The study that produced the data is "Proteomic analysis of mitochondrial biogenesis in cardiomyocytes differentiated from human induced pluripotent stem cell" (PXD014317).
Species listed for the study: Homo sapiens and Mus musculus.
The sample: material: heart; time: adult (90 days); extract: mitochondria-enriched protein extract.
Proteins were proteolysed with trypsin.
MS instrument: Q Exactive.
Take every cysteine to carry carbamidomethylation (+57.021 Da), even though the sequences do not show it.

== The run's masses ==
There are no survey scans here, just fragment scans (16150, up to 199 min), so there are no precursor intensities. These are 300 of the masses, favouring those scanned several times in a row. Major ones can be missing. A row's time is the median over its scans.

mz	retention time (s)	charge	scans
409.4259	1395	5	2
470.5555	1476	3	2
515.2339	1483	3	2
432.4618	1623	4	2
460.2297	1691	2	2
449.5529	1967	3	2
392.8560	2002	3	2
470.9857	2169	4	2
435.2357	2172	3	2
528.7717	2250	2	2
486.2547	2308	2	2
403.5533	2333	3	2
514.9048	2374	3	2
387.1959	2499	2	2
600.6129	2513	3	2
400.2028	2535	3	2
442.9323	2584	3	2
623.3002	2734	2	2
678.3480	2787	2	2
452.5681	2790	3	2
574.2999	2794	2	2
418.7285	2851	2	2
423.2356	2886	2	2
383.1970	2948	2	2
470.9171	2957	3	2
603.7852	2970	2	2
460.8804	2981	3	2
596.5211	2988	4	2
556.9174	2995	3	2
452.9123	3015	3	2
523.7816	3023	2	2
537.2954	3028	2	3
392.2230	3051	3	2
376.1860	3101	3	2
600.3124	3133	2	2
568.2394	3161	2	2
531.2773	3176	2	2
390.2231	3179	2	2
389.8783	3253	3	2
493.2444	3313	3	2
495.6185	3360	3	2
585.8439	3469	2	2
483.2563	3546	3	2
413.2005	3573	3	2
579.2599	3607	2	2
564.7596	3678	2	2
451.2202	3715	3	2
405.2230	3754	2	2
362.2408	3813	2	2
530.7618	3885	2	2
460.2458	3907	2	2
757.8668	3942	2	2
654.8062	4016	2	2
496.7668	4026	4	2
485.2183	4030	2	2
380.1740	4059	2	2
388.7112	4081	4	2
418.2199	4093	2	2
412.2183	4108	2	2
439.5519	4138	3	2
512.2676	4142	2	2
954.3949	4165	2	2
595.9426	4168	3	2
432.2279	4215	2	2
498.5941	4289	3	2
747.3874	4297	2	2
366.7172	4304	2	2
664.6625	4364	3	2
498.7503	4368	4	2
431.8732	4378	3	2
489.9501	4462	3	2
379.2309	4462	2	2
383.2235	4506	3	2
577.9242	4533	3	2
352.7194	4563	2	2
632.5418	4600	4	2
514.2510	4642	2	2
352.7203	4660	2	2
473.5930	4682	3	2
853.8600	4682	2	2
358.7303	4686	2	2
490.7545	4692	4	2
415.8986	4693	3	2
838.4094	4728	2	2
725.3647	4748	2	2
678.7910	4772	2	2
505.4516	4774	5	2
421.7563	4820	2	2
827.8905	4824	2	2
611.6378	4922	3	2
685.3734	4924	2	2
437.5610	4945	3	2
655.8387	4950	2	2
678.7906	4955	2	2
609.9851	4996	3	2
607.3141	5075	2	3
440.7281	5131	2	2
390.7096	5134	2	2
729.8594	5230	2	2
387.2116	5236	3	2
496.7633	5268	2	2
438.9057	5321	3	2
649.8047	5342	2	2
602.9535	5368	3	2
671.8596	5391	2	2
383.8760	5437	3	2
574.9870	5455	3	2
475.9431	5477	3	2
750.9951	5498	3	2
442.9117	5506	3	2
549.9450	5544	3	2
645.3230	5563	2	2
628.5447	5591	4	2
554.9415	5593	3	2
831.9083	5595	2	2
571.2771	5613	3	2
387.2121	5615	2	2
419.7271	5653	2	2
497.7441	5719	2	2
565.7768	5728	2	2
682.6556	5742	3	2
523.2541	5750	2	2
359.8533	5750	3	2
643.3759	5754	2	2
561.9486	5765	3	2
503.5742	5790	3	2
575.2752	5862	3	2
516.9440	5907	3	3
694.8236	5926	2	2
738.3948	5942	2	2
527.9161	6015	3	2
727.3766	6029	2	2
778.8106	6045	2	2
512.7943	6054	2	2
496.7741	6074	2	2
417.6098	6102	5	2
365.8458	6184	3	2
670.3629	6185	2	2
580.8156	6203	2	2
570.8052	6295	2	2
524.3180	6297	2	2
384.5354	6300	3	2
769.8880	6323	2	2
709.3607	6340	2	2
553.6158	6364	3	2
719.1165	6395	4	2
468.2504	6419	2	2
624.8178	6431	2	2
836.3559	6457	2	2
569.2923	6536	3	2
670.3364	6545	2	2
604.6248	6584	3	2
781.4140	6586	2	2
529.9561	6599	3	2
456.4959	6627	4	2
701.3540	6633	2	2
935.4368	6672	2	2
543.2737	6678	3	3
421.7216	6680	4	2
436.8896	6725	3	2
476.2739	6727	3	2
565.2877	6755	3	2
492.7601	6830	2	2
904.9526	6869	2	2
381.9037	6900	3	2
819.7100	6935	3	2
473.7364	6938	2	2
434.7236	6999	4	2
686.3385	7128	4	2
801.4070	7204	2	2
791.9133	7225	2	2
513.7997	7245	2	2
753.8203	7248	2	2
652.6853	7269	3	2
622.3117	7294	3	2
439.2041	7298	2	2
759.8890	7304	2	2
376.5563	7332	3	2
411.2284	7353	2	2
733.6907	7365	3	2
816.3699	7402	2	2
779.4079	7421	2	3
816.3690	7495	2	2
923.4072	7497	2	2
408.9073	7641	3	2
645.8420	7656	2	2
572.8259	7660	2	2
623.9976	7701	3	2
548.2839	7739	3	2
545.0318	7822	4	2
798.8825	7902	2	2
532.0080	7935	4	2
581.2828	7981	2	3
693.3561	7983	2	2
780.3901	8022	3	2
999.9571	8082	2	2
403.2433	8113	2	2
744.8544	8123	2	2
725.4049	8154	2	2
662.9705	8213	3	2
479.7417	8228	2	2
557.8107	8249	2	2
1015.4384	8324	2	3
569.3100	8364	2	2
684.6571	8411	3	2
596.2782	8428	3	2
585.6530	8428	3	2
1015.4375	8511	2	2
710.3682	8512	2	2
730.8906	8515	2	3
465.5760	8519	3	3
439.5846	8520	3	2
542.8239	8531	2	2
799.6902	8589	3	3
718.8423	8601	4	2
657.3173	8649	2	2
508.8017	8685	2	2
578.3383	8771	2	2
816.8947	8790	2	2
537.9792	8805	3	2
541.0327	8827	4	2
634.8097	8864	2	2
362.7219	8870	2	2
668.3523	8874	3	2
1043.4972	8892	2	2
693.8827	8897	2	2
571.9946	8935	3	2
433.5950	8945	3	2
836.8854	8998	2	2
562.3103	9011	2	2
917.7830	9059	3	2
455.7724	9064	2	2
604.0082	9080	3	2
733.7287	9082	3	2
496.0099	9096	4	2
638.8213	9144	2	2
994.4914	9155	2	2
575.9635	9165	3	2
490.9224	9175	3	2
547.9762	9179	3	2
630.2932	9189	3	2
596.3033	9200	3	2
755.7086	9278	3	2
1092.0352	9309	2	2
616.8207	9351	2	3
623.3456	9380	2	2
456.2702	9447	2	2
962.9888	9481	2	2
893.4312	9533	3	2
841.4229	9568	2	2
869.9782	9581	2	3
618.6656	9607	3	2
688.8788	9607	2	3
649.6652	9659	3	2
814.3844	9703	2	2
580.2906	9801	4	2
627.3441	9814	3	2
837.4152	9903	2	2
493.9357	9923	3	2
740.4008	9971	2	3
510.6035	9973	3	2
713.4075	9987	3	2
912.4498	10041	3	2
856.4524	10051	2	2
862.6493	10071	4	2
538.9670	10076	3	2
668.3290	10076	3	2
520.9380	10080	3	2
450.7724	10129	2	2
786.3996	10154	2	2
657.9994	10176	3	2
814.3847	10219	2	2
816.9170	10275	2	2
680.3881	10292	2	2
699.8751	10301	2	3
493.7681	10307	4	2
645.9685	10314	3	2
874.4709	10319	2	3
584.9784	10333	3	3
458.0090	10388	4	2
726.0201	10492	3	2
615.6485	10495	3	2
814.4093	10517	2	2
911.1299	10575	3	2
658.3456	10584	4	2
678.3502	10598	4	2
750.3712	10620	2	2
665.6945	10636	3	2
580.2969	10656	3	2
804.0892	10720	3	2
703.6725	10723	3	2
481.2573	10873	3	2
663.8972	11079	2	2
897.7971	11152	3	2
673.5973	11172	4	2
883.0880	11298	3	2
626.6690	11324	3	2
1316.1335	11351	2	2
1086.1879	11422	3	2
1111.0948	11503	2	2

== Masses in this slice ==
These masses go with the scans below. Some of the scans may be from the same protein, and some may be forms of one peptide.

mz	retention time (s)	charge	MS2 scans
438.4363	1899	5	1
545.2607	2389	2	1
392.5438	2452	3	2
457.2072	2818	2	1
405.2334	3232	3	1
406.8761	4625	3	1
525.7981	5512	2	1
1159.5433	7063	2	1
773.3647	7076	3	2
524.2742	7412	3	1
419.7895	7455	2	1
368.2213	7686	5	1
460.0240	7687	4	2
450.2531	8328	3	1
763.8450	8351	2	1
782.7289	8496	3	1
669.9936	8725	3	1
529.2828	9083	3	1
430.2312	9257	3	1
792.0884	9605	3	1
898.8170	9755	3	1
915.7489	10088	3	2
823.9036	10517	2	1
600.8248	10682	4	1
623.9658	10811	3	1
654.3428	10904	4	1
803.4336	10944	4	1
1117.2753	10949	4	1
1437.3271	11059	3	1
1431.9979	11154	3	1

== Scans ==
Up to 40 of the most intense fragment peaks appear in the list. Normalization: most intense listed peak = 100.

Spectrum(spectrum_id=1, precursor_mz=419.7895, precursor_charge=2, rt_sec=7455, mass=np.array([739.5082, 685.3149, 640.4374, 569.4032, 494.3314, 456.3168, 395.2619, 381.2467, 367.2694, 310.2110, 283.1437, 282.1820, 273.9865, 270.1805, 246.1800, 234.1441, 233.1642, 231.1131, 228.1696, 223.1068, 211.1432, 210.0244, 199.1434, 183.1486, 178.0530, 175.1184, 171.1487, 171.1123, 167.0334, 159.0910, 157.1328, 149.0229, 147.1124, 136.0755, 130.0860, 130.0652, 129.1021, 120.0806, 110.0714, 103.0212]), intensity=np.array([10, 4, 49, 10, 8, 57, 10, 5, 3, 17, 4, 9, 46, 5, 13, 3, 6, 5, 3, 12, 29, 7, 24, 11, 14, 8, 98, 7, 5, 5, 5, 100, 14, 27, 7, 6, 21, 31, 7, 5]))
Interpretation: VVALPLVK
Match probability: 99%
Source protein: Perilipin-5 (Plin5, Q8BVZ1)
Identified fragments:
171.15: a2
456.32: y4
640.44: y6
211.14: internal LP
199.14: b2
129.10: y1-H2O
310.21: internal PLV
147.11: y1
246.18: y2
183.15: internal LP-CO
569.40: y5
739.51: y7
395.26: internal ALPL
282.18: internal ALP
171.11: internal VA
130.09: y1-NH3
381.25: internal VALP
270.18: b3
228.17: y2-H2O

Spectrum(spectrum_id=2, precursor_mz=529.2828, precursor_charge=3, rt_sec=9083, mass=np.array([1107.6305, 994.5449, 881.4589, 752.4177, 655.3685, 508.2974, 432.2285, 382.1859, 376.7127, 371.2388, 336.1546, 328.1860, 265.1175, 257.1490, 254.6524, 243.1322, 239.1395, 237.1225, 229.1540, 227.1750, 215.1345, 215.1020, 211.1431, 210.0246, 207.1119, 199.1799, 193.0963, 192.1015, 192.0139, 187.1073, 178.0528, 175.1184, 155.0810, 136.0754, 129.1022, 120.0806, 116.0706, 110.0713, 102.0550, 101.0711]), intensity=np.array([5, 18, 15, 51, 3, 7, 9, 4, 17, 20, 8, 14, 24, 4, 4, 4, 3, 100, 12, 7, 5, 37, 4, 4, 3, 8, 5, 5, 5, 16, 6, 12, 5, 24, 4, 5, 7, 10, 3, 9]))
Interpretation: QQLPLPGEMNAFLK
Match probability: 60%
Source protein: Myosin XVB (Myo15b, I7HPW8), if the peptide is right
Identified fragments:
101.07: a1
120.08: immonium F
129.10: y1-H2O
102.06: immonium E

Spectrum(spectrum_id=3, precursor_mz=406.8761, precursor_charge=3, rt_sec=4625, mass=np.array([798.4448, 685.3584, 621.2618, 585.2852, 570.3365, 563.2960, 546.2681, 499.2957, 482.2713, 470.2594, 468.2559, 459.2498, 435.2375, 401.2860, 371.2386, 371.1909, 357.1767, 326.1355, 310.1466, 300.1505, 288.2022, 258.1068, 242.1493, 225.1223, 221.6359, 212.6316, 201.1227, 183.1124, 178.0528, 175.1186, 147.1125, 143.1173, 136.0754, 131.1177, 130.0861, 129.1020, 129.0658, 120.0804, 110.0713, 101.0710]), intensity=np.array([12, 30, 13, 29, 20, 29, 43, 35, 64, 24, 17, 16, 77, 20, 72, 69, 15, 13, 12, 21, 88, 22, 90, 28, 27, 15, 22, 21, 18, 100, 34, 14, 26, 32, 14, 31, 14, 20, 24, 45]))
Interpretation: IQEVDAQM(ox)LR
Match probability: 99%
Source protein: Cytochrome b-c1 complex subunit 1, mitochondrial (Uqcrc1, Q9CZ13)
Identified fragments:
175.12: y1
242.15: b2
288.20: y2
435.24: y3
371.24: y3-CH4SO
371.19: b3
101.07: immonium Q
546.27: y4-NH3
499.30: y4-CH4SO
685.36: y6-CH4SO
585.29: b5
563.30: y4
225.12: b2-NH3
470.26: b4
258.11: internal QE
570.34: y5-CH4SO
357.18: internal QEV

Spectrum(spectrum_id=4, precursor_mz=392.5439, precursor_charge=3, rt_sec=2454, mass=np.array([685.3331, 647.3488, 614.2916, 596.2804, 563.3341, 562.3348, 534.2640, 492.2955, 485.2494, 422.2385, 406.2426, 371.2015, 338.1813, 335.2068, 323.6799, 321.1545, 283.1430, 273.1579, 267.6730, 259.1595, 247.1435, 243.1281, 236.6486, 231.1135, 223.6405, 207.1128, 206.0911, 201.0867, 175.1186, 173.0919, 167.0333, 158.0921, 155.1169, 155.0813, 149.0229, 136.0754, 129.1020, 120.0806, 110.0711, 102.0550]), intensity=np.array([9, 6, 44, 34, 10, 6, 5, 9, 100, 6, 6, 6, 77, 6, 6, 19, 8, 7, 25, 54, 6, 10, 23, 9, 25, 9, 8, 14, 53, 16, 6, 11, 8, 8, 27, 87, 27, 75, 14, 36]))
Interpretation: KKAYAEFYR
Match probability: 99%
Source protein: Cytochrome c oxidase subunit 6C (Cox6c, Q9CPQ1)
Identified fragments:
485.25: y3
136.08: immonium Y
338.18: y2
120.08: immonium F
175.12: y1
614.29: y4
102.06: immonium E
596.28: y4-H2O
129.10: b2++
321.15: y2-NH3
173.09: internal AE-CO
201.09: internal AE
158.09: y1-NH3
243.13: y3++
685.33: y5
273.16: b5-NH3++
562.33: b5

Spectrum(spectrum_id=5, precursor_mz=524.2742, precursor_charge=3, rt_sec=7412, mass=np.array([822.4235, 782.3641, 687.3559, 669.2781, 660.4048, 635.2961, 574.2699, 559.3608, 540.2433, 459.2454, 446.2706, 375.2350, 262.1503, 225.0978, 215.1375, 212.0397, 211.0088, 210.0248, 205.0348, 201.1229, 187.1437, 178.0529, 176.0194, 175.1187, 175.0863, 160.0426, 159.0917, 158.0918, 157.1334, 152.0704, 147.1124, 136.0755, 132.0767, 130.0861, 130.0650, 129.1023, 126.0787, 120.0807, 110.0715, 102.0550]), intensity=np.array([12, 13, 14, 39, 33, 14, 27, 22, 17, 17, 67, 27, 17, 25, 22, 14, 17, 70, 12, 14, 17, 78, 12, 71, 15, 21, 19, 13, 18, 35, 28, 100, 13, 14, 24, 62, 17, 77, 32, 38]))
Interpretation: SHSEVELETLALSR
Match probability: 99%
Source protein: Perilipin-5 (Plin5, Q8BVZ1)
Identified fragments:
175.12: y1
446.27: y4
669.28: b6
102.06: immonium E
660.40: y6
110.07: immonium H
375.24: y3
225.10: b2
559.36: y5
262.15: y2
540.24: b5
782.36: b7
158.09: y1-NH3

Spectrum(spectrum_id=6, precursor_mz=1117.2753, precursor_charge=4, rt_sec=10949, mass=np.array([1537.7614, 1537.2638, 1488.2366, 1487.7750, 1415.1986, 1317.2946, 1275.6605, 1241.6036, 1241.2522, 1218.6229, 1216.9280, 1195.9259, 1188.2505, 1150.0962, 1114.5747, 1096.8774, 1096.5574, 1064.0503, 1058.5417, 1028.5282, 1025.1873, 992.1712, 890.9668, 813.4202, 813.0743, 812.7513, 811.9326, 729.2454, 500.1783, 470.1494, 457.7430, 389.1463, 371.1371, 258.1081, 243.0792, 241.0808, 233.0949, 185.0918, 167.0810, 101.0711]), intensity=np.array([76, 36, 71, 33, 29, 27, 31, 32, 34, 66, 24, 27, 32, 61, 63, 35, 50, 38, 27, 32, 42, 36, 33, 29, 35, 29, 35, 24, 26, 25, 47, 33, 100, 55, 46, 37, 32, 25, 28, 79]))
Interpretation: EMQENDASM(ox)QNVVFDYLHATAFQGTPLAQAVEGPSENVRR
Match probability: 90%
Source protein: Cytochrome b-c1 complex subunit 1, mitochondrial (Uqcrc1, Q9CZ13)
Identified fragments:
371.14: b3-H2O
101.07: immonium Q
1537.76: y28++ M+1
1218.62: y23++
1114.57: y21++
1150.10: y22++
258.11: internal QE
457.74: y8++
243.08: b2-H2O
1025.19: y28+++
1064.05: y20++
1537.26: y28++
992.17: y27+++
811.93: y15++
389.15: b3
890.97: y17++
233.09: a2
1028.53: y19++
812.75: y23+++
167.08: internal PS-H2O
500.18: b4-H2O
185.09: internal PS
729.25: b6-H2O
1216.93: y33+++

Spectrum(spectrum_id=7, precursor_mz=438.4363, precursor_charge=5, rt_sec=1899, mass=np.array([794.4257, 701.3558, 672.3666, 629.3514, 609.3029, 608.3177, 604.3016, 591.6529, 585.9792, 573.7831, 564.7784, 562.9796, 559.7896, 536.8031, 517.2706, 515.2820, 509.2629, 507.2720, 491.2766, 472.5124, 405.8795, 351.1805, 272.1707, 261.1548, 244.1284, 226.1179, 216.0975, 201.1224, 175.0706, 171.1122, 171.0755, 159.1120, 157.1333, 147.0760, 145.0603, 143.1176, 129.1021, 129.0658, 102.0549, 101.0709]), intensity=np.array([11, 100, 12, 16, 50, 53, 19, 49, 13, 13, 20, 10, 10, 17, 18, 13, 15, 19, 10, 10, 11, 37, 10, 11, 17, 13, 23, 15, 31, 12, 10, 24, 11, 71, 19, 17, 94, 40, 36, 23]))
Interpretation: SSGALSVDKKPTSTKPSSSAPR
Match probability: 99%
Source protein: Microtubule-associated protein 4 (Map4, P27546)
Identified fragments:
701.36: y7
147.08: a2
608.32: y12++
591.65: y17+++
129.07: internal GA
351.18: y7++
175.07: b2
101.07: internal GA-CO
216.10: internal SGA
145.06: internal SG
604.30: y6
517.27: y5
244.13: internal DK
629.35: y18+++
201.12: internal LS
509.26: y10++
515.28: internal PTSTK
672.37: y13++
405.88: y12+++
491.28: y14+++
272.17: y2
559.79: y11++

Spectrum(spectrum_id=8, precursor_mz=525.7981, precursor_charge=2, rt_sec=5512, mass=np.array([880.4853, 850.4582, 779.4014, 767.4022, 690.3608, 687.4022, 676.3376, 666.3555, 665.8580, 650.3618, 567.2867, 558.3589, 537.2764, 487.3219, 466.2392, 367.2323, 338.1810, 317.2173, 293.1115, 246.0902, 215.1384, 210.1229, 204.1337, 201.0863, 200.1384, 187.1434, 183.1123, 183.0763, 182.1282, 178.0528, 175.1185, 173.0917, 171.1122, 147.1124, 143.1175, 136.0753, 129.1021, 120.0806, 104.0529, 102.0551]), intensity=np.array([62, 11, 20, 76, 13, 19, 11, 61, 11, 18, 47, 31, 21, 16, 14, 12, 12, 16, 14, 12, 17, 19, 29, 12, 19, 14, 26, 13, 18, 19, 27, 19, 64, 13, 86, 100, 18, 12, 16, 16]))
Interpretation: AVLTVTQYR
Match probability: 99%
Source protein: Acyl-CoA dehydrogenase family member 11 (Acad11, Q80XL6)
Identified fragments:
136.08: immonium Y
143.12: a2
767.40: y6
171.11: b2
880.49: y7
666.36: y5
567.29: y4
175.12: y1
215.14: internal LT
466.24: y3
187.14: internal LT-CO
338.18: y2
367.23: b4-H2O

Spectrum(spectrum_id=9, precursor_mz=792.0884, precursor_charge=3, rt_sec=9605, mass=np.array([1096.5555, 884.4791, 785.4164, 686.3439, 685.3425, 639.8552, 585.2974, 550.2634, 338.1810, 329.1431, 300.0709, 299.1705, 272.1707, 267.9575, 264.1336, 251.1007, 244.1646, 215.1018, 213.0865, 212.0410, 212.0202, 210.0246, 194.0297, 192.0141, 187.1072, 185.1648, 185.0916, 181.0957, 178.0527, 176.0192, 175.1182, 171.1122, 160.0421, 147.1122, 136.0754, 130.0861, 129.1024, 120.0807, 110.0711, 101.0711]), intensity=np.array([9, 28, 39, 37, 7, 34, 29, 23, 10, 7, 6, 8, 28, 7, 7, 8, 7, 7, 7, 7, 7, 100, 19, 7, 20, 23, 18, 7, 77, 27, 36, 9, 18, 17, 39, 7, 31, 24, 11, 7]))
Interpretation: GLLATQQAEPSPPSIVVTPSEPR
Match probability: 90%
Source protein: Striated muscle-specific serine/threonine-protein kinase (Speg, Q62407)
Identified fragments:
785.42: y7
686.34: y6
175.12: y1
639.86: y12++
585.30: y5
884.48: y8
272.17: y2
171.11: b2
1096.56: b11
101.07: immonium Q
329.14: internal QAE

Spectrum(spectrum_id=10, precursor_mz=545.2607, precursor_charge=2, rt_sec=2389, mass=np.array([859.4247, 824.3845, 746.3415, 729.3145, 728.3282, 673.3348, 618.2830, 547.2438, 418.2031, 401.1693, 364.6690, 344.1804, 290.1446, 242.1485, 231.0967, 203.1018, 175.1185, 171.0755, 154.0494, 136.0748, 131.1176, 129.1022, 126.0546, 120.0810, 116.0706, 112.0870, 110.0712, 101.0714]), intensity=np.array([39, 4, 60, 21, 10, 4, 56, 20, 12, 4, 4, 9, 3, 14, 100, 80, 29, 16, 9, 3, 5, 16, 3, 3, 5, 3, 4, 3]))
Interpretation: ETLEAQNER
Match probability: 95%
Source protein: Leucine-rich repeat- and IQ domain-containing protein 1 (Lrriq1, Q0P5X1)
Identified fragments:
231.10: b2
203.10: a2
746.34: y6
859.42: y7
175.12: y1
729.31: y6-NH3
418.20: y3
728.33: y6-H2O
344.18: b3
364.67: y6-H2O++
101.07: immonium Q
112.09: immonium R-NH3

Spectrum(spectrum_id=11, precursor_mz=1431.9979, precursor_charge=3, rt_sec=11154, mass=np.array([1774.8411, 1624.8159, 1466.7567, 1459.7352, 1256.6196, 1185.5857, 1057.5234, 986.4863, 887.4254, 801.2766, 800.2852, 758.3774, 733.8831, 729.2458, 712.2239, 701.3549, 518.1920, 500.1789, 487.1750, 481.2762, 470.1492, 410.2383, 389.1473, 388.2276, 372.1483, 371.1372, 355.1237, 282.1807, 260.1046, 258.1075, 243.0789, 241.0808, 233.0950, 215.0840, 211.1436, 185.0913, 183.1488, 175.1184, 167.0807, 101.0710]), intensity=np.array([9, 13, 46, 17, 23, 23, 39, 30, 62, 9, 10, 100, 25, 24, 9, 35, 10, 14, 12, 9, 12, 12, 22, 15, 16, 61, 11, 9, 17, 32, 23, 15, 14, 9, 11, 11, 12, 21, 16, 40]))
Interpretation: EMQENDASMQNVVFDYLHATAFQGTPLAQAVEGPSENVR
Match probability: 90%
Source protein: Cytochrome b-c1 complex subunit 1, mitochondrial (Uqcrc1, Q9CZ13)
Identified fragments:
758.38: y7
887.43: y8
371.14: b3-H2O
1466.76: y14
101.07: immonium Q
1057.52: y10
701.35: y6
258.11: internal QE
986.49: y9
733.88: y14++
729.25: b6-H2O
1185.59: y11
243.08: b2-H2O
1256.62: y12
389.15: b3
175.12: y1
260.10: internal MQ
167.08: internal PS-H2O
372.15: internal QEN
388.23: y3
500.18: b4-H2O
233.10: a2
1624.82: y16
183.15: internal PL-CO
487.18: internal QEND
410.24: internal PLAQ
185.09: internal PS
211.14: internal PL
518.19: b4
800.29: b7-H2O
481.28: internal PLAQA
801.28: b7-NH3
282.18: internal PLA

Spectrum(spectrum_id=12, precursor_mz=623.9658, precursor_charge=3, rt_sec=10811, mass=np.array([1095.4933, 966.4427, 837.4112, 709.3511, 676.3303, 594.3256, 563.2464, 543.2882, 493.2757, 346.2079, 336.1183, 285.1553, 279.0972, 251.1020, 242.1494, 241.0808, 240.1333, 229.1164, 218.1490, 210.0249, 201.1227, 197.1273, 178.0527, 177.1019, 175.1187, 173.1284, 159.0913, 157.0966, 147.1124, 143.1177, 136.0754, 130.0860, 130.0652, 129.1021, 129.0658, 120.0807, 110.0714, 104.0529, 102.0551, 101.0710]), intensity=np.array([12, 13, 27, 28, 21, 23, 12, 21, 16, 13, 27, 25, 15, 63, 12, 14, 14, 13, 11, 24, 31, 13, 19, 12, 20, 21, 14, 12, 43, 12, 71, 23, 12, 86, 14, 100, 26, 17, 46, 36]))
Interpretation: DYGVQLVEEGADTFQAK
Match probability: 99%
Source protein: Large ribosomal subunit protein uL15m (Mrpl15, Q9CPR5)
Identified fragments:
120.08: immonium F
129.10: y1-H2O
136.08: immonium Y
251.10: a2
102.06: immonium E
147.11: y1
101.07: immonium Q
201.12: y2-NH3
709.35: y6
837.41: y8
336.12: b3
285.16: internal GVQ
130.09: y1-NH3
594.33: y5
676.33: b6
493.28: y4
279.10: b2
129.07: internal GA
229.12: internal VE
346.21: y3
966.44: y9
1095.49: y10
563.25: b5
157.10: internal GV
242.15: internal QL
218.15: y2

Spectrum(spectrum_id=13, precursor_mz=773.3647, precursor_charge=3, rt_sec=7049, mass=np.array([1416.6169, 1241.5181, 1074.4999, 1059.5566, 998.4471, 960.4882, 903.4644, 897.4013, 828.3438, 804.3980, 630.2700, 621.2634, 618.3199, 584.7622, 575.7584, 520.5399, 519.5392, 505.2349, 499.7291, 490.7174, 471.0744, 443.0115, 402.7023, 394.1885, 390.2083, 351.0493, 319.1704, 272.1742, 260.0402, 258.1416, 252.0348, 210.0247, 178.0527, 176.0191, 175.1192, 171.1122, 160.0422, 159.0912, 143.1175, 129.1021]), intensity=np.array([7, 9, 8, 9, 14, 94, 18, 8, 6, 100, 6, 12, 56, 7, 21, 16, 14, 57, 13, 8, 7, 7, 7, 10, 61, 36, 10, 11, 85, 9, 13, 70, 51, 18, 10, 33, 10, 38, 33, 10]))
Interpretation: VASEQSSHATCTVGVWIDAGSR
Match probability: 99%
Source protein: Cytochrome b-c1 complex subunit 1, mitochondrial (Uqcrc1, Q9CZ13)
Identified fragments:
804.40: y7
960.49: y9
390.21: y4
505.23: y5
618.32: y6
159.09: immonium W
171.11: b2
143.12: a2
903.46: y8
998.45: b10
499.73: b10++
621.26: b12-H2O++
175.12: y1
394.19: y7-NH3++
319.17: y3
1241.52: b12-H2O
1059.56: y10
258.14: b3
490.72: b10-H2O++
1074.50: y20++
897.40: b9
402.70: y7++
630.27: b12++

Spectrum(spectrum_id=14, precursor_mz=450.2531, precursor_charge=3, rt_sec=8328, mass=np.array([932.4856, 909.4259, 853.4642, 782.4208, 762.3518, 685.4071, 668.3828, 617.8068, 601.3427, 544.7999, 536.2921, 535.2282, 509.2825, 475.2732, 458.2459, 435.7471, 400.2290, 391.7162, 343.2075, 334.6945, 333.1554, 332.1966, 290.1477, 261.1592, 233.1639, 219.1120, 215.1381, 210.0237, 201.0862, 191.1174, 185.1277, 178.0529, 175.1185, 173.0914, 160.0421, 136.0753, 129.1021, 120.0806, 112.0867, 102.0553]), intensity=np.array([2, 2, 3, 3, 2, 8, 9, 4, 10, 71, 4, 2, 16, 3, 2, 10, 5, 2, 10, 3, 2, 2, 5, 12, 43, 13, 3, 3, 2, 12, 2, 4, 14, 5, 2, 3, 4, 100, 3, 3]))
Interpretation: FLAFANPLSGRR
Match probability: 99%
Source protein: Myozenin-2 (Myoz2, Q9JJW5)
Identified fragments:
120.08: immonium F
544.80: y10++
233.16: a2
509.28: y9++
175.12: y1
219.11: internal AF
191.12: internal AF-CO
261.16: b2
343.21: y6++
435.75: y8++
601.34: y11++
668.38: y6-NH3
685.41: y6
290.15: internal AFA
400.23: y7++
536.29: y10-NH3++
853.46: y8-NH3
334.69: y6-NH3++
112.09: immonium R-NH3
475.27: y4
782.42: y7-NH3
333.16: internal FAN
458.25: y4-NH3
391.72: y7-NH3++
185.13: internal LA
332.20: b3

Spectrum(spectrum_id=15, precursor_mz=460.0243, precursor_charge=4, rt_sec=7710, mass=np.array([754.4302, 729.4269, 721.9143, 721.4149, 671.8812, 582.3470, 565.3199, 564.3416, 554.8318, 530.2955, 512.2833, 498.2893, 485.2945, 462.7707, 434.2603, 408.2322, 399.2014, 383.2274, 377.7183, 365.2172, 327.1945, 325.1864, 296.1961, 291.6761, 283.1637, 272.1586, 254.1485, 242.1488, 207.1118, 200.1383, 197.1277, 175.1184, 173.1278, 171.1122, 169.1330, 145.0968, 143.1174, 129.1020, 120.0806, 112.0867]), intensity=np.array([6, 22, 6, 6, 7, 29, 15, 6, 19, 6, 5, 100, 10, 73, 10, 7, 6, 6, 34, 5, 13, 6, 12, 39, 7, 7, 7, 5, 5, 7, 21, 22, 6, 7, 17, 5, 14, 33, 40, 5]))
Interpretation: AKPVVSFIAGITAPPGRR
Match probability: 99%
Source protein: Succinate--CoA ligase [ADP/GDP-forming] subunit alpha, mitochondrial (Suclg1, Q9WUM5)
Identified fragments:
498.29: y10++
462.77: y9++
120.08: immonium F
291.68: y5++
377.72: y7++
582.35: y5
175.12: y1
729.43: b7
197.13: internal PV
554.83: y11++
169.13: internal PV-CO
565.32: y5-NH3
143.12: internal GI-CO
327.19: y6++
296.20: internal PVV
434.26: y8++
485.29: y4
671.88: y13++
408.23: internal PPGR
254.15: internal GIT-H2O
272.16: internal GIT
171.11: internal GI
200.14: b2
283.16: y5-NH3++
754.43: y7
530.30: internal PVVSF
721.91: y14++ M+1
383.23: internal PVVS
721.41: y14++
365.22: b7++
112.09: immonium R-NH3
242.15: internal IAG

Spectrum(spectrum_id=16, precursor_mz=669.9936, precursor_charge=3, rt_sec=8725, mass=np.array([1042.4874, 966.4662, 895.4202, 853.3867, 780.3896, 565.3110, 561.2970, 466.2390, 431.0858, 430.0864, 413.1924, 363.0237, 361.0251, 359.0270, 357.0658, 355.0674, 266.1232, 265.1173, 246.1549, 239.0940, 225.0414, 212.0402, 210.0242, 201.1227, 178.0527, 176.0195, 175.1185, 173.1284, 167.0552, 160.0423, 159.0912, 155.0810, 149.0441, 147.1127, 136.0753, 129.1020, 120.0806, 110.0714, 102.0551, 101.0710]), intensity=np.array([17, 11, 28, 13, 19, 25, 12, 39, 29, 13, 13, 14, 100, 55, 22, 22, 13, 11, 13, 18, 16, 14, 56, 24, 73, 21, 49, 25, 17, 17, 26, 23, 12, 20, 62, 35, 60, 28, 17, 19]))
Interpretation: AGHFPNTQLFDNTVGAYR
Match probability: 99%
Source protein: Transmembrane protein 223 (Tmem223, Q9CQE2)
Identified fragments:
136.08: immonium Y
120.08: immonium F
175.12: y1
466.24: y4
110.07: immonium H
895.42: y8
565.31: y5
101.07: a2
780.39: y7
1042.49: y9
413.19: b4
853.39: b8
266.12: b3
966.47: b9

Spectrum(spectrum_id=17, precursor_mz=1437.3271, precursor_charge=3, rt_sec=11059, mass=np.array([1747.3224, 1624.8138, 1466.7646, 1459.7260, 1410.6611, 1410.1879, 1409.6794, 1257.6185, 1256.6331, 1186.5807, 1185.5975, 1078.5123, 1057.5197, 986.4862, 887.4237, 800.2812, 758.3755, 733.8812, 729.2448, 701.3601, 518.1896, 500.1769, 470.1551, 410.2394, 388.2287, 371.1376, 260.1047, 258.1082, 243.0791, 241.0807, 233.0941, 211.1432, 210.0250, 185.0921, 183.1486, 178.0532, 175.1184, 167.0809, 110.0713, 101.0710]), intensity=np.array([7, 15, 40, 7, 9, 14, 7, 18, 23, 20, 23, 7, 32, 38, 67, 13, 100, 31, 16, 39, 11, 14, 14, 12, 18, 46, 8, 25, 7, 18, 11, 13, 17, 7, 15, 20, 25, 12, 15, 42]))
Relative to scan 11, this peptide measures about 15.99 Da heavier. Recurring here: scan 11's y8, y9, y10, y11, y12, y14, y14++ and y16.
Interpretation: EMQENDASM(ox)QNVVFDYLHATAFQGTPLAQAVEGPSENVR
Match probability: 90%
Source protein: Cytochrome b-c1 complex subunit 1, mitochondrial (Uqcrc1, Q9CZ13)
Identified fragments:
758.38: y7
887.42: y8
371.14: b3-H2O
101.07: immonium Q
1466.76: y14
701.36: y6
986.49: y9
1057.52: y10
733.88: y14++
175.12: y1
258.11: internal QE
1185.60: y11
1256.63: y12
388.23: y3
729.24: b6-H2O
110.07: immonium H
1624.81: y16
183.15: internal PL-CO
1410.19: y26++ M+1
500.18: b4-H2O
800.28: b7-H2O
211.14: internal PL
167.08: internal PS-H2O
410.24: internal PLAQ
233.09: a2
518.19: b4
260.10: internal MQ
243.08: b2-H2O
185.09: internal PS
1409.68: y26++

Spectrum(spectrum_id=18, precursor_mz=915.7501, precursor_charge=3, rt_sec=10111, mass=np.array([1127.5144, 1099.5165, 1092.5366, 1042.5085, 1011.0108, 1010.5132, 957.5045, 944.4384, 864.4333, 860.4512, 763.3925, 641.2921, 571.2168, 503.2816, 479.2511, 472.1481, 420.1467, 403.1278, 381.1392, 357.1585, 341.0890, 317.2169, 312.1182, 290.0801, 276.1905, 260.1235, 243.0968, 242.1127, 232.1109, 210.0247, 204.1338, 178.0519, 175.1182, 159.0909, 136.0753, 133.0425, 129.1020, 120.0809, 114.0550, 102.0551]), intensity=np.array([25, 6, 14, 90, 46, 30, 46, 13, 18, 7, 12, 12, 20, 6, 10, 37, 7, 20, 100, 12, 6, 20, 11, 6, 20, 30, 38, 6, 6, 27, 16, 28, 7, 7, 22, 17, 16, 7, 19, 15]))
Interpretation: (ac)-AECCVPVCPRPM(ox)CIPPPYADLGK
Match probability: 99%
Source protein: Non-selective voltage-gated ion channel VDAC2 (Vdac2, Q60930)
Identified fragments:
1042.51: y18++
957.50: y9
1011.01: y18-CH4SO++ M+1
243.10: b2
1010.51: y18-CH4SO++
136.08: immonium Y
403.13: b3
317.22: y3
114.06: b1
864.43: y15++
133.04: immonium C(cam)
129.10: y1-H2O
204.13: y2
102.06: immonium E
944.44: y16++
763.39: y7
641.29: internal PPPYAD
357.16: internal CVP
479.25: y9++
860.45: y8
503.28: y5

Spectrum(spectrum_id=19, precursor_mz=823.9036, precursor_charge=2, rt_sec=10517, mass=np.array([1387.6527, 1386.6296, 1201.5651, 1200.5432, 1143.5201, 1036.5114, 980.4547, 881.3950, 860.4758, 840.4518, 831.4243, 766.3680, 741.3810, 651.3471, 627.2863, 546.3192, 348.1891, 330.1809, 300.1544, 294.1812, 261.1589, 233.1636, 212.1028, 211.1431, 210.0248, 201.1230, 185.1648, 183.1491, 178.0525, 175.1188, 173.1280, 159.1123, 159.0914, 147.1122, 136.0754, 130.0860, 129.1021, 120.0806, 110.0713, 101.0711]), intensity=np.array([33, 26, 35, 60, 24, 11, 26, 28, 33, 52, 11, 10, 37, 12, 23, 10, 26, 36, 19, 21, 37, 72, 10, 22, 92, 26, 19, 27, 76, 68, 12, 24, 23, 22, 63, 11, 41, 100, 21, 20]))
Interpretation: FISVGYVDDTEFVR
Match probability: 99%
Source protein: H-2 class I histocompatibility antigen, K-W28 alpha chain (H2-K1, P03991)
Identified fragments:
120.08: immonium F
233.16: a2
175.12: y1
136.08: immonium Y
1200.54: y10
261.16: b2
330.18: b3-H2O
881.40: y7
201.12: internal IS
980.45: y8
348.19: b3
1386.63: y12
1143.52: y9
651.35: y5
173.13: internal IS-CO
766.37: y6

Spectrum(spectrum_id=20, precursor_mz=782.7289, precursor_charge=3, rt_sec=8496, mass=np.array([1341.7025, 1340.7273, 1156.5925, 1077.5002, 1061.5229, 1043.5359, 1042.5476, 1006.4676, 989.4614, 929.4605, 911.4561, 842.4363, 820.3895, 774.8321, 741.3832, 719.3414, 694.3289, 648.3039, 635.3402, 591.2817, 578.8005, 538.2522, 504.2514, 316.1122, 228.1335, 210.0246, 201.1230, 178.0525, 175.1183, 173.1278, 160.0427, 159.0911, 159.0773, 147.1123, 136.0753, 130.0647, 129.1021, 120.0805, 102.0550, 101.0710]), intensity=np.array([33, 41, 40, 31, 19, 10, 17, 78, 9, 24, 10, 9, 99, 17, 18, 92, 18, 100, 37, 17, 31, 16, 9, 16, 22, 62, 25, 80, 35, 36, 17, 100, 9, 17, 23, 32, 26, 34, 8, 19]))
Interpretation: VNERIETSINLAWTAGSNNTR
Match probability: 99%
Source protein: Non-selective voltage-gated ion channel VDAC3 (Vdac3, Q60931)
Identified fragments:
159.09: immonium W
648.30: y6
820.39: y8
719.34: y7
1006.47: y9
1340.73: b12
1156.59: b10
635.34: b11++
173.13: internal SI-CO
175.12: y1
578.80: b10++
1077.50: y10
201.12: internal SI
929.46: b8
228.13: internal IN
741.38: b6
591.28: y5
1042.55: b9
911.46: b8-H2O
504.25: y4
842.44: b7
102.06: immonium E

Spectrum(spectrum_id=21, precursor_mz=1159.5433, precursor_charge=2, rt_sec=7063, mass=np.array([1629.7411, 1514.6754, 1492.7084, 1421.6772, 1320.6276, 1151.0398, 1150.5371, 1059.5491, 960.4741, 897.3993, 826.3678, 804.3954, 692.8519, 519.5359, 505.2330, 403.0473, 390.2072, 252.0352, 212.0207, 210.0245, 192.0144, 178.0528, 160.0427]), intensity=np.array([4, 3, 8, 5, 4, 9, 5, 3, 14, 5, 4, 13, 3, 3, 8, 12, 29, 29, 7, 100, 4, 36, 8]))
The same neutral mass as scan 13, at another charge and at about the same time. Recurring here: scan 13's b9, y4, y5, y7, y9 and y10.
Interpretation: VASEQSSHATCTVGVWIDAGSR
Match probability: 90%
Source protein: Cytochrome b-c1 complex subunit 1, mitochondrial (Uqcrc1, Q9CZ13)
Identified fragments:
390.21: y4
960.47: y9
804.40: y7
1151.04: precursor-H2O++ M+1
1492.71: y14
505.23: y5
897.40: b9
1150.54: precursor-H2O++
1421.68: y13
1320.63: y12
826.37: b8
1514.68: b15
1059.55: y10

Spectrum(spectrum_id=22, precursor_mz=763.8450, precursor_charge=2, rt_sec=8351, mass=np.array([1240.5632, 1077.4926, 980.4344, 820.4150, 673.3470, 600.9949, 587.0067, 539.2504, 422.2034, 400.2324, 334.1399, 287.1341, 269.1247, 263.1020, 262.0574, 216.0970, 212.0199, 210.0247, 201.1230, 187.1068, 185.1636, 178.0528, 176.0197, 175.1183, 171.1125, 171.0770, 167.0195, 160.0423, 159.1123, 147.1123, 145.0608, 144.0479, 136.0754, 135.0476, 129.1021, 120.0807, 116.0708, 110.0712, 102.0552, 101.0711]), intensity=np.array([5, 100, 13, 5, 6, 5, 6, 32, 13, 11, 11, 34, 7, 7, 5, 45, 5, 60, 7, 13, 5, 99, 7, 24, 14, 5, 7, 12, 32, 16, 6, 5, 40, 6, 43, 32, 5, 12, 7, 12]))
Interpretation: SGAAYPCFCLPQR
Match probability: 99%
Source protein: Nondiscriminating glutamyl-tRNA synthetase EARS2, mitochondrial (Ears2, Q9CXJ1)
Identified fragments:
1077.49: y8
216.10: b3
136.08: immonium Y
287.13: b4
539.25: y8++
120.08: immonium F
175.12: y1
980.43: y7
101.07: immonium Q
400.23: y3
269.12: b4-H2O
673.35: y5
145.06: b2
820.42: y6
1240.56: y9

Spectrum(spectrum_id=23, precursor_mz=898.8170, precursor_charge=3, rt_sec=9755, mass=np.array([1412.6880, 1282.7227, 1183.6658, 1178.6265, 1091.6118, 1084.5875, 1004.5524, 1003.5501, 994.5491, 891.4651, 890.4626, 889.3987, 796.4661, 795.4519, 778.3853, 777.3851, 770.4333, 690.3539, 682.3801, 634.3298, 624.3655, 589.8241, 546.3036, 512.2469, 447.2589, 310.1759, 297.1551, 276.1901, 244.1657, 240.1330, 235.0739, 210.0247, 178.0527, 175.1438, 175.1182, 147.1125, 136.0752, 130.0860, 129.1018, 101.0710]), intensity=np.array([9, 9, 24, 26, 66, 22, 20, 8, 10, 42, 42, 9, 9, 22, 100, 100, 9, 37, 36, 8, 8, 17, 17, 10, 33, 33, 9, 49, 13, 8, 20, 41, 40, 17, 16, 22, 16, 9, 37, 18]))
Interpretation: EKISALQSAGVVVSM(ox)SPAQLGTTIYK
Match probability: 90%
Source protein: Succinate--CoA ligase [ADP/GDP-forming] subunit alpha, mitochondrial (Suclg1, Q9WUM5)
Identified fragments:
1091.61: y10
129.10: y1-H2O
682.38: y6
310.18: y2
1178.63: y11
1183.67: b12
795.45: y7
147.11: y1
1084.59: b11
101.07: immonium Q
546.30: y10++
589.82: y11++
136.08: immonium Y
994.55: y9
770.43: b7
1412.69: y13
297.16: internal PAQ
1282.72: b13
130.09: y1-NH3
240.13: b2-H2O
624.37: b6-H2O

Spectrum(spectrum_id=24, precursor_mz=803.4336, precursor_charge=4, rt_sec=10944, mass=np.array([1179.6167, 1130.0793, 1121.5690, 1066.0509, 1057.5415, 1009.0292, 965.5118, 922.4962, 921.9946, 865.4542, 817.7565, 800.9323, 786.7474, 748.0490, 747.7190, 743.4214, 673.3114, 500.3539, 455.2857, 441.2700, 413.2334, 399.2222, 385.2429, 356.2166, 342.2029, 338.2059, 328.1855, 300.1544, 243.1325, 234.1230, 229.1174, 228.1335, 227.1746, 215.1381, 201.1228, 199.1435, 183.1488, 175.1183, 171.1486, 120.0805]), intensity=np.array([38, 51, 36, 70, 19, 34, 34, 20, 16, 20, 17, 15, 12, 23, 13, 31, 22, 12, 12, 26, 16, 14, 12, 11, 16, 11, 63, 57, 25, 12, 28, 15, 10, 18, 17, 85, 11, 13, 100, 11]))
Interpretation: VVELLADIVQNSSLEDSQIEKERDVILR
Match probability: 99%
Source protein: Cytochrome b-c1 complex subunit 1, mitochondrial (Uqcrc1, Q9CZ13)
Identified fragments:
171.15: a2
199.14: b2
1066.05: y18++
328.19: b3
300.15: internal LAD
1130.08: y19++
1179.62: y20++
1121.57: y19-NH3++
965.51: y16++
1009.03: y17++
743.42: y12++
229.12: internal VE
441.27: b4
243.13: internal EL
865.45: y14++
922.50: y15++ M+1
1057.54: y18-NH3++
215.14: internal EL-CO
201.12: internal SL
921.99: y15++
342.20: internal VEL
228.13: internal VQ
800.93: y13++
399.22: internal ADIV
175.12: y1
500.35: y4
455.29: internal VELL
786.75: y20+++
356.22: internal ELL
338.21: internal ELL-H2O
227.17: internal LL

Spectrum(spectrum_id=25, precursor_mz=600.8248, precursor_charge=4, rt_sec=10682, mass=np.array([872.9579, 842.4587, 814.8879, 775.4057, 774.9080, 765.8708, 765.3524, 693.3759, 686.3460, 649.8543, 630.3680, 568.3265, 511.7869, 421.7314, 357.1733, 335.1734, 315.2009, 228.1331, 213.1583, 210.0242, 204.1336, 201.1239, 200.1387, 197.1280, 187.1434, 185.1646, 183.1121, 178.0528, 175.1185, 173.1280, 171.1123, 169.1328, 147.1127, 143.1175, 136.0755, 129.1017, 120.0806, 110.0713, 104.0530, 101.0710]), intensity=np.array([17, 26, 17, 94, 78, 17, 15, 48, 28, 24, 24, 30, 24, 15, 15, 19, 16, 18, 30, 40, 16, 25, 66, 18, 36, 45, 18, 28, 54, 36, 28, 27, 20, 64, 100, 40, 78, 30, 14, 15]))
Interpretation: LQDLVSPVYSYLWTRPAVHR
Match probability: 90%
Source protein: Nondiscriminating glutamyl-tRNA synthetase EARS2, mitochondrial (Ears2, Q9CXJ1)
Identified fragments:
136.08: immonium Y
775.41: y12++ M+1
774.91: y12++
175.12: y1
693.38: y11++
568.33: y9++
110.07: immonium H
511.79: y8++
649.85: y10++
872.96: y14++
357.17: b3
101.07: immonium Q

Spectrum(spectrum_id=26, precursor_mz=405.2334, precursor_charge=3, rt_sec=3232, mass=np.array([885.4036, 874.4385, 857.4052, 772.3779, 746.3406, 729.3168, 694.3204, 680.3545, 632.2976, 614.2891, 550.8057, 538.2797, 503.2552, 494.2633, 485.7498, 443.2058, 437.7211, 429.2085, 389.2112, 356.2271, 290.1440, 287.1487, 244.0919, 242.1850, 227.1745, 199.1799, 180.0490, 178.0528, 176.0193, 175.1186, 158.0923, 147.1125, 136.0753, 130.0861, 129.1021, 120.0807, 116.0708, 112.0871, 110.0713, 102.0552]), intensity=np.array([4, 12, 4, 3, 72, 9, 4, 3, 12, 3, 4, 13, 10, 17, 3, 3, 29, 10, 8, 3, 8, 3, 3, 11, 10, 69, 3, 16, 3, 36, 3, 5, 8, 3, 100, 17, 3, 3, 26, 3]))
Interpretation: LILKNENVDR
Match probability: 99%
Source protein: Outer mitochondrial transmembrane helix translocase (Atad1, Q9D5T0)
Identified fragments:
746.34: y6
199.18: a2
175.12: y1
437.72: y7++
494.26: y8++
632.30: y5
874.44: y7
242.19: internal LK
503.26: y4
227.17: b2
429.21: y7-NH3++
729.32: y6-NH3
290.14: y2
389.21: y3
550.81: y9++
857.41: y7-NH3
158.09: y1-NH3
112.09: immonium R-NH3
485.75: y8-NH3++
102.06: immonium E
614.29: y5-H2O
244.09: internal NE
356.23: internal LKN

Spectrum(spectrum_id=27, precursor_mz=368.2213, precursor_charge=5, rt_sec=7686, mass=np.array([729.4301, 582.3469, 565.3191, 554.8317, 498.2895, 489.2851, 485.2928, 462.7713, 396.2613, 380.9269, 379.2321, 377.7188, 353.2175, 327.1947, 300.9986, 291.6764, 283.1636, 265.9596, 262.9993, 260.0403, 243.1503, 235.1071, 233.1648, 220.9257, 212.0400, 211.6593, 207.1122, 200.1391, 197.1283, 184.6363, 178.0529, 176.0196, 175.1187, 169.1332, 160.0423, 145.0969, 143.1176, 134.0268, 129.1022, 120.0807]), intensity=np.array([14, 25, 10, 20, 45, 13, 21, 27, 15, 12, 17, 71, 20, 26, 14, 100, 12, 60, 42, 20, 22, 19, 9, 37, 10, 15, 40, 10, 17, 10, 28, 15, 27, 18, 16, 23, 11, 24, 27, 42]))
Same neutral mass as scan 15, in a different charge state and at about the same time. Recurring here: scan 15's y4, y5, y5++, y6++, y7++, y9++, y10++ and y11++.
Interpretation: AKPVVSFIAGITAPPGRR
Match probability: 99%
Source protein: Succinate--CoA ligase [ADP/GDP-forming] subunit alpha, mitochondrial (Suclg1, Q9WUM5)
Identified fragments:
291.68: y5++
377.72: y7++
498.29: y10++
120.08: immonium F
207.11: internal SF-CO
462.77: y9++
175.12: y1
327.19: y6++
582.35: y5
243.15: y4++
485.29: y4
554.83: y11++
235.11: internal SF
169.13: internal PV-CO
379.23: b4-NH3
197.13: internal PV
396.26: b4
729.43: b7
489.29: y10-H2O++
283.16: y5-NH3++
200.14: b2
565.32: y5-NH3

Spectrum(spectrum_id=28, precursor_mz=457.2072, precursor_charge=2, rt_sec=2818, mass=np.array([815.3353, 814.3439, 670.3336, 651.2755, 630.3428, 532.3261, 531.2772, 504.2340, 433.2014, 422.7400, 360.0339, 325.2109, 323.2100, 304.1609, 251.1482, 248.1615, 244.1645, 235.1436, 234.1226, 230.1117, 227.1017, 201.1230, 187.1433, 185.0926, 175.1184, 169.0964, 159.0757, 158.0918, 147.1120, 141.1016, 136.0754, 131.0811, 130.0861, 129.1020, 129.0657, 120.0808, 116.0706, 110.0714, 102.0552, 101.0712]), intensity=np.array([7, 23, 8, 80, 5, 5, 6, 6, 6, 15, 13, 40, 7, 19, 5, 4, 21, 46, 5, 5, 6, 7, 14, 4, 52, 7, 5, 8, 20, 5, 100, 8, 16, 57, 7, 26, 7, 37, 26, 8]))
Interpretation: VYSMEER
Match probability: 95%
Source protein: Mitofusin-1 (Mfn1, Q811U4)
Identified fragments:
136.08: immonium Y
651.28: y5
175.12: y1
235.14: a2
102.06: immonium E
814.34: y6
304.16: y2
158.09: y1-NH3
433.20: y3

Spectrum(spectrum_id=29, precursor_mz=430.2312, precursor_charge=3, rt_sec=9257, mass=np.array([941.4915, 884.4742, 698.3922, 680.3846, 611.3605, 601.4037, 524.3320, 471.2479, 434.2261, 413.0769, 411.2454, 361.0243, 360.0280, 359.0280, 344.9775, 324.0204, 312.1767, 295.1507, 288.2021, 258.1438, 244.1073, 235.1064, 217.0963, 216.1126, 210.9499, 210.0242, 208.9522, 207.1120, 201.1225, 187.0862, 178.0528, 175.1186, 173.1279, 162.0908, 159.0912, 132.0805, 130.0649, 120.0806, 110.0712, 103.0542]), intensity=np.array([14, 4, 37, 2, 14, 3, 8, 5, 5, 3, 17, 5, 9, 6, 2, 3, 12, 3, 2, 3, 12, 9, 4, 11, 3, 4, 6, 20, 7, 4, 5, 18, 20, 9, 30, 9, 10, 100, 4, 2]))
Interpretation: FSLGWSSLVHR
Match probability: 99%
Source protein: Mitofusin-1 (Mfn1, Q811U4)
Identified fragments:
120.08: immonium F
698.39: y6
159.09: immonium W
173.13: internal SL-CO
207.11: a2
175.12: y1
411.25: y3
941.49: y8
611.36: y5
312.18: y2
244.11: internal GW
216.11: internal GW-CO
235.11: b2
524.33: y4
201.12: internal SL
471.25: y8++
434.23: y7-NH3++
884.47: y7
110.07: immonium H
217.10: b2-H2O
295.15: y2-NH3
258.14: internal SLG
680.38: y6-H2O

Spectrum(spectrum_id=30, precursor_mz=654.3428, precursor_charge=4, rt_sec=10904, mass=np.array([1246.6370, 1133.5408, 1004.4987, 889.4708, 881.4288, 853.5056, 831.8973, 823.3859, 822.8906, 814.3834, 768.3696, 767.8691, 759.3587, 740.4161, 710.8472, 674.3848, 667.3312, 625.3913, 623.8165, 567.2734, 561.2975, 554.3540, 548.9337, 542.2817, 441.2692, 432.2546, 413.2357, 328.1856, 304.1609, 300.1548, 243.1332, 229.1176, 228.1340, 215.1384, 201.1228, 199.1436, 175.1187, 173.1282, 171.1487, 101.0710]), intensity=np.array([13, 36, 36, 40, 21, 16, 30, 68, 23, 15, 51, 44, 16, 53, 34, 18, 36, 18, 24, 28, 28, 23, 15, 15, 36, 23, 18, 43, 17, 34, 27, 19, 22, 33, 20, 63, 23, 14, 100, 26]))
Relative to scan 24, the neutral mass is about 596.36 Da lighter. The peaks in common include scan 24's b2, b3, b4 and y1. Shifted by that mass, divided by the ion's charge: scan 24's y14++ to 567.27 (y9++ here), y15++ to 623.82 (y10++ here), y16++ to 667.33 (y11++ here), y17++ to 710.85 (y12++ here), y18++ to 767.87 (y13++ here).
Interpretation: VVELLADIVQNSSLEDSQIEKER
Match probability: 99%
Source protein: Cytochrome b-c1 complex subunit 1, mitochondrial (Uqcrc1, Q9CZ13)
Identified fragments:
171.15: a2
823.39: y14-NH3++
199.14: b2
740.42: b7
768.37: y13++ M+1
767.87: y13++
328.19: b3
889.47: y7
441.27: b4
1133.54: y9
1004.50: y8
667.33: y11++
300.15: internal LAD
710.85: y12++
215.14: internal EL-CO
831.90: y14++
567.27: y9++
561.30: y4
243.13: internal EL
101.07: immonium Q
623.82: y10++
554.35: b5
175.12: y1
432.25: y3
822.89: y14-H2O++
228.13: internal VQ
881.43: y15++
201.12: internal SL
229.12: internal VE
674.38: y5
413.24: internal LLAD
625.39: b6
304.16: y2
759.36: y13-NH3++
853.51: b8
173.13: internal SL-CO

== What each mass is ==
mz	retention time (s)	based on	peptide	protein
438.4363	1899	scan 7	SSGALSVDKKPTSTKPSSSAPR	Map4
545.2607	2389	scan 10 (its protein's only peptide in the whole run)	ETLEAQNER	Lrriq1 (rests on one peptide)
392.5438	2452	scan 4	KKAYAEFYR	Cox6c
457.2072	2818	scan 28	VYSMEER	Mfn1
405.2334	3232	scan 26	LILKNENVDR	Atad1
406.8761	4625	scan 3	IQEVDAQM(ox)LR	Uqcrc1
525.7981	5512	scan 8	AVLTVTQYR	Acad11
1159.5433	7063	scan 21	VASEQSSHATCTVGVWIDAGSR	Uqcrc1
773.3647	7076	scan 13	VASEQSSHATCTVGVWIDAGSR	Uqcrc1
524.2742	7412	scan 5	SHSEVELETLALSR	Plin5
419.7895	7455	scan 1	VVALPLVK	Plin5
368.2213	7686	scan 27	AKPVVSFIAGITAPPGRR	Suclg1
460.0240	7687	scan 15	AKPVVSFIAGITAPPGRR	Suclg1
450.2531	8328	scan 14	FLAFANPLSGRR	Myoz2
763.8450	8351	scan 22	SGAAYPCFCLPQR	Ears2
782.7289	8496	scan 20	VNERIETSINLAWTAGSNNTR	Vdac3
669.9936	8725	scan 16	AGHFPNTQLFDNTVGAYR	Tmem223
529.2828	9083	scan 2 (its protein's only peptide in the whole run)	QQLPLPGEMNAFLK (uncertain)	Myo15b, if the peptide is right (rests on one peptide)
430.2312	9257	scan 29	FSLGWSSLVHR	Mfn1
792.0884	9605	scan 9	GLLATQQAEPSPPSIVVTPSEPR	Speg
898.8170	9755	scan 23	EKISALQSAGVVVSM(ox)SPAQLGTTIYK	Suclg1
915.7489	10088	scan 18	(ac)-AECCVPVCPRPM(ox)CIPPPYADLGK	Vdac2
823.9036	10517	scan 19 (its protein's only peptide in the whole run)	FISVGYVDDTEFVR	H2-K1 (rests on one peptide)
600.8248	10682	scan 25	LQDLVSPVYSYLWTRPAVHR	Ears2
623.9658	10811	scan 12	DYGVQLVEEGADTFQAK	Mrpl15
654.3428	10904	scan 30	VVELLADIVQNSSLEDSQIEKER	Uqcrc1
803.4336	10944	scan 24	VVELLADIVQNSSLEDSQIEKERDVILR	Uqcrc1
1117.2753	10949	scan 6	EMQENDASM(ox)QNVVFDYLHATAFQGTPLAQAVEGPSENVRR	Uqcrc1
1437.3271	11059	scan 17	EMQENDASM(ox)QNVVFDYLHATAFQGTPLAQAVEGPSENVR	Uqcrc1
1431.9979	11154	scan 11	EMQENDASMQNVVFDYLHATAFQGTPLAQAVEGPSENVR	Uqcrc1

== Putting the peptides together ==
- Scans 1 and 5: 2 peptides of Perilipin-5 (Plin5, Q8BVZ1). These scans cover residues 41-48 and 290-303 of its 463 residues.
- Scans 3, 6, 11, 13, 17, 21, 24 and 30: 6 peptides of Cytochrome b-c1 complex subunit 1, mitochondrial (Uqcrc1, Q9CZ13). These scans cover residues 59-80, 143-210 and 433-442 of its 480 residues.
- Scans 15, 23 and 27: 2 peptides of Succinate--CoA ligase [ADP/GDP-forming] subunit alpha, mitochondrial (Suclg1, Q9WUM5). These scans cover residues 279-296 and 313-338 of its 346 residues.
- Scans 22 and 25: 2 peptides of Nondiscriminating glutamyl-tRNA synthetase EARS2, mitochondrial (Ears2, Q9CXJ1). These scans cover residues 134-146 and 413-432 of its 523 residues.
- Scans 28 and 29: 2 peptides of Mitofusin-1 (Mfn1, Q811U4). These scans cover residues 367-373 and 524-534 of its 741 residues.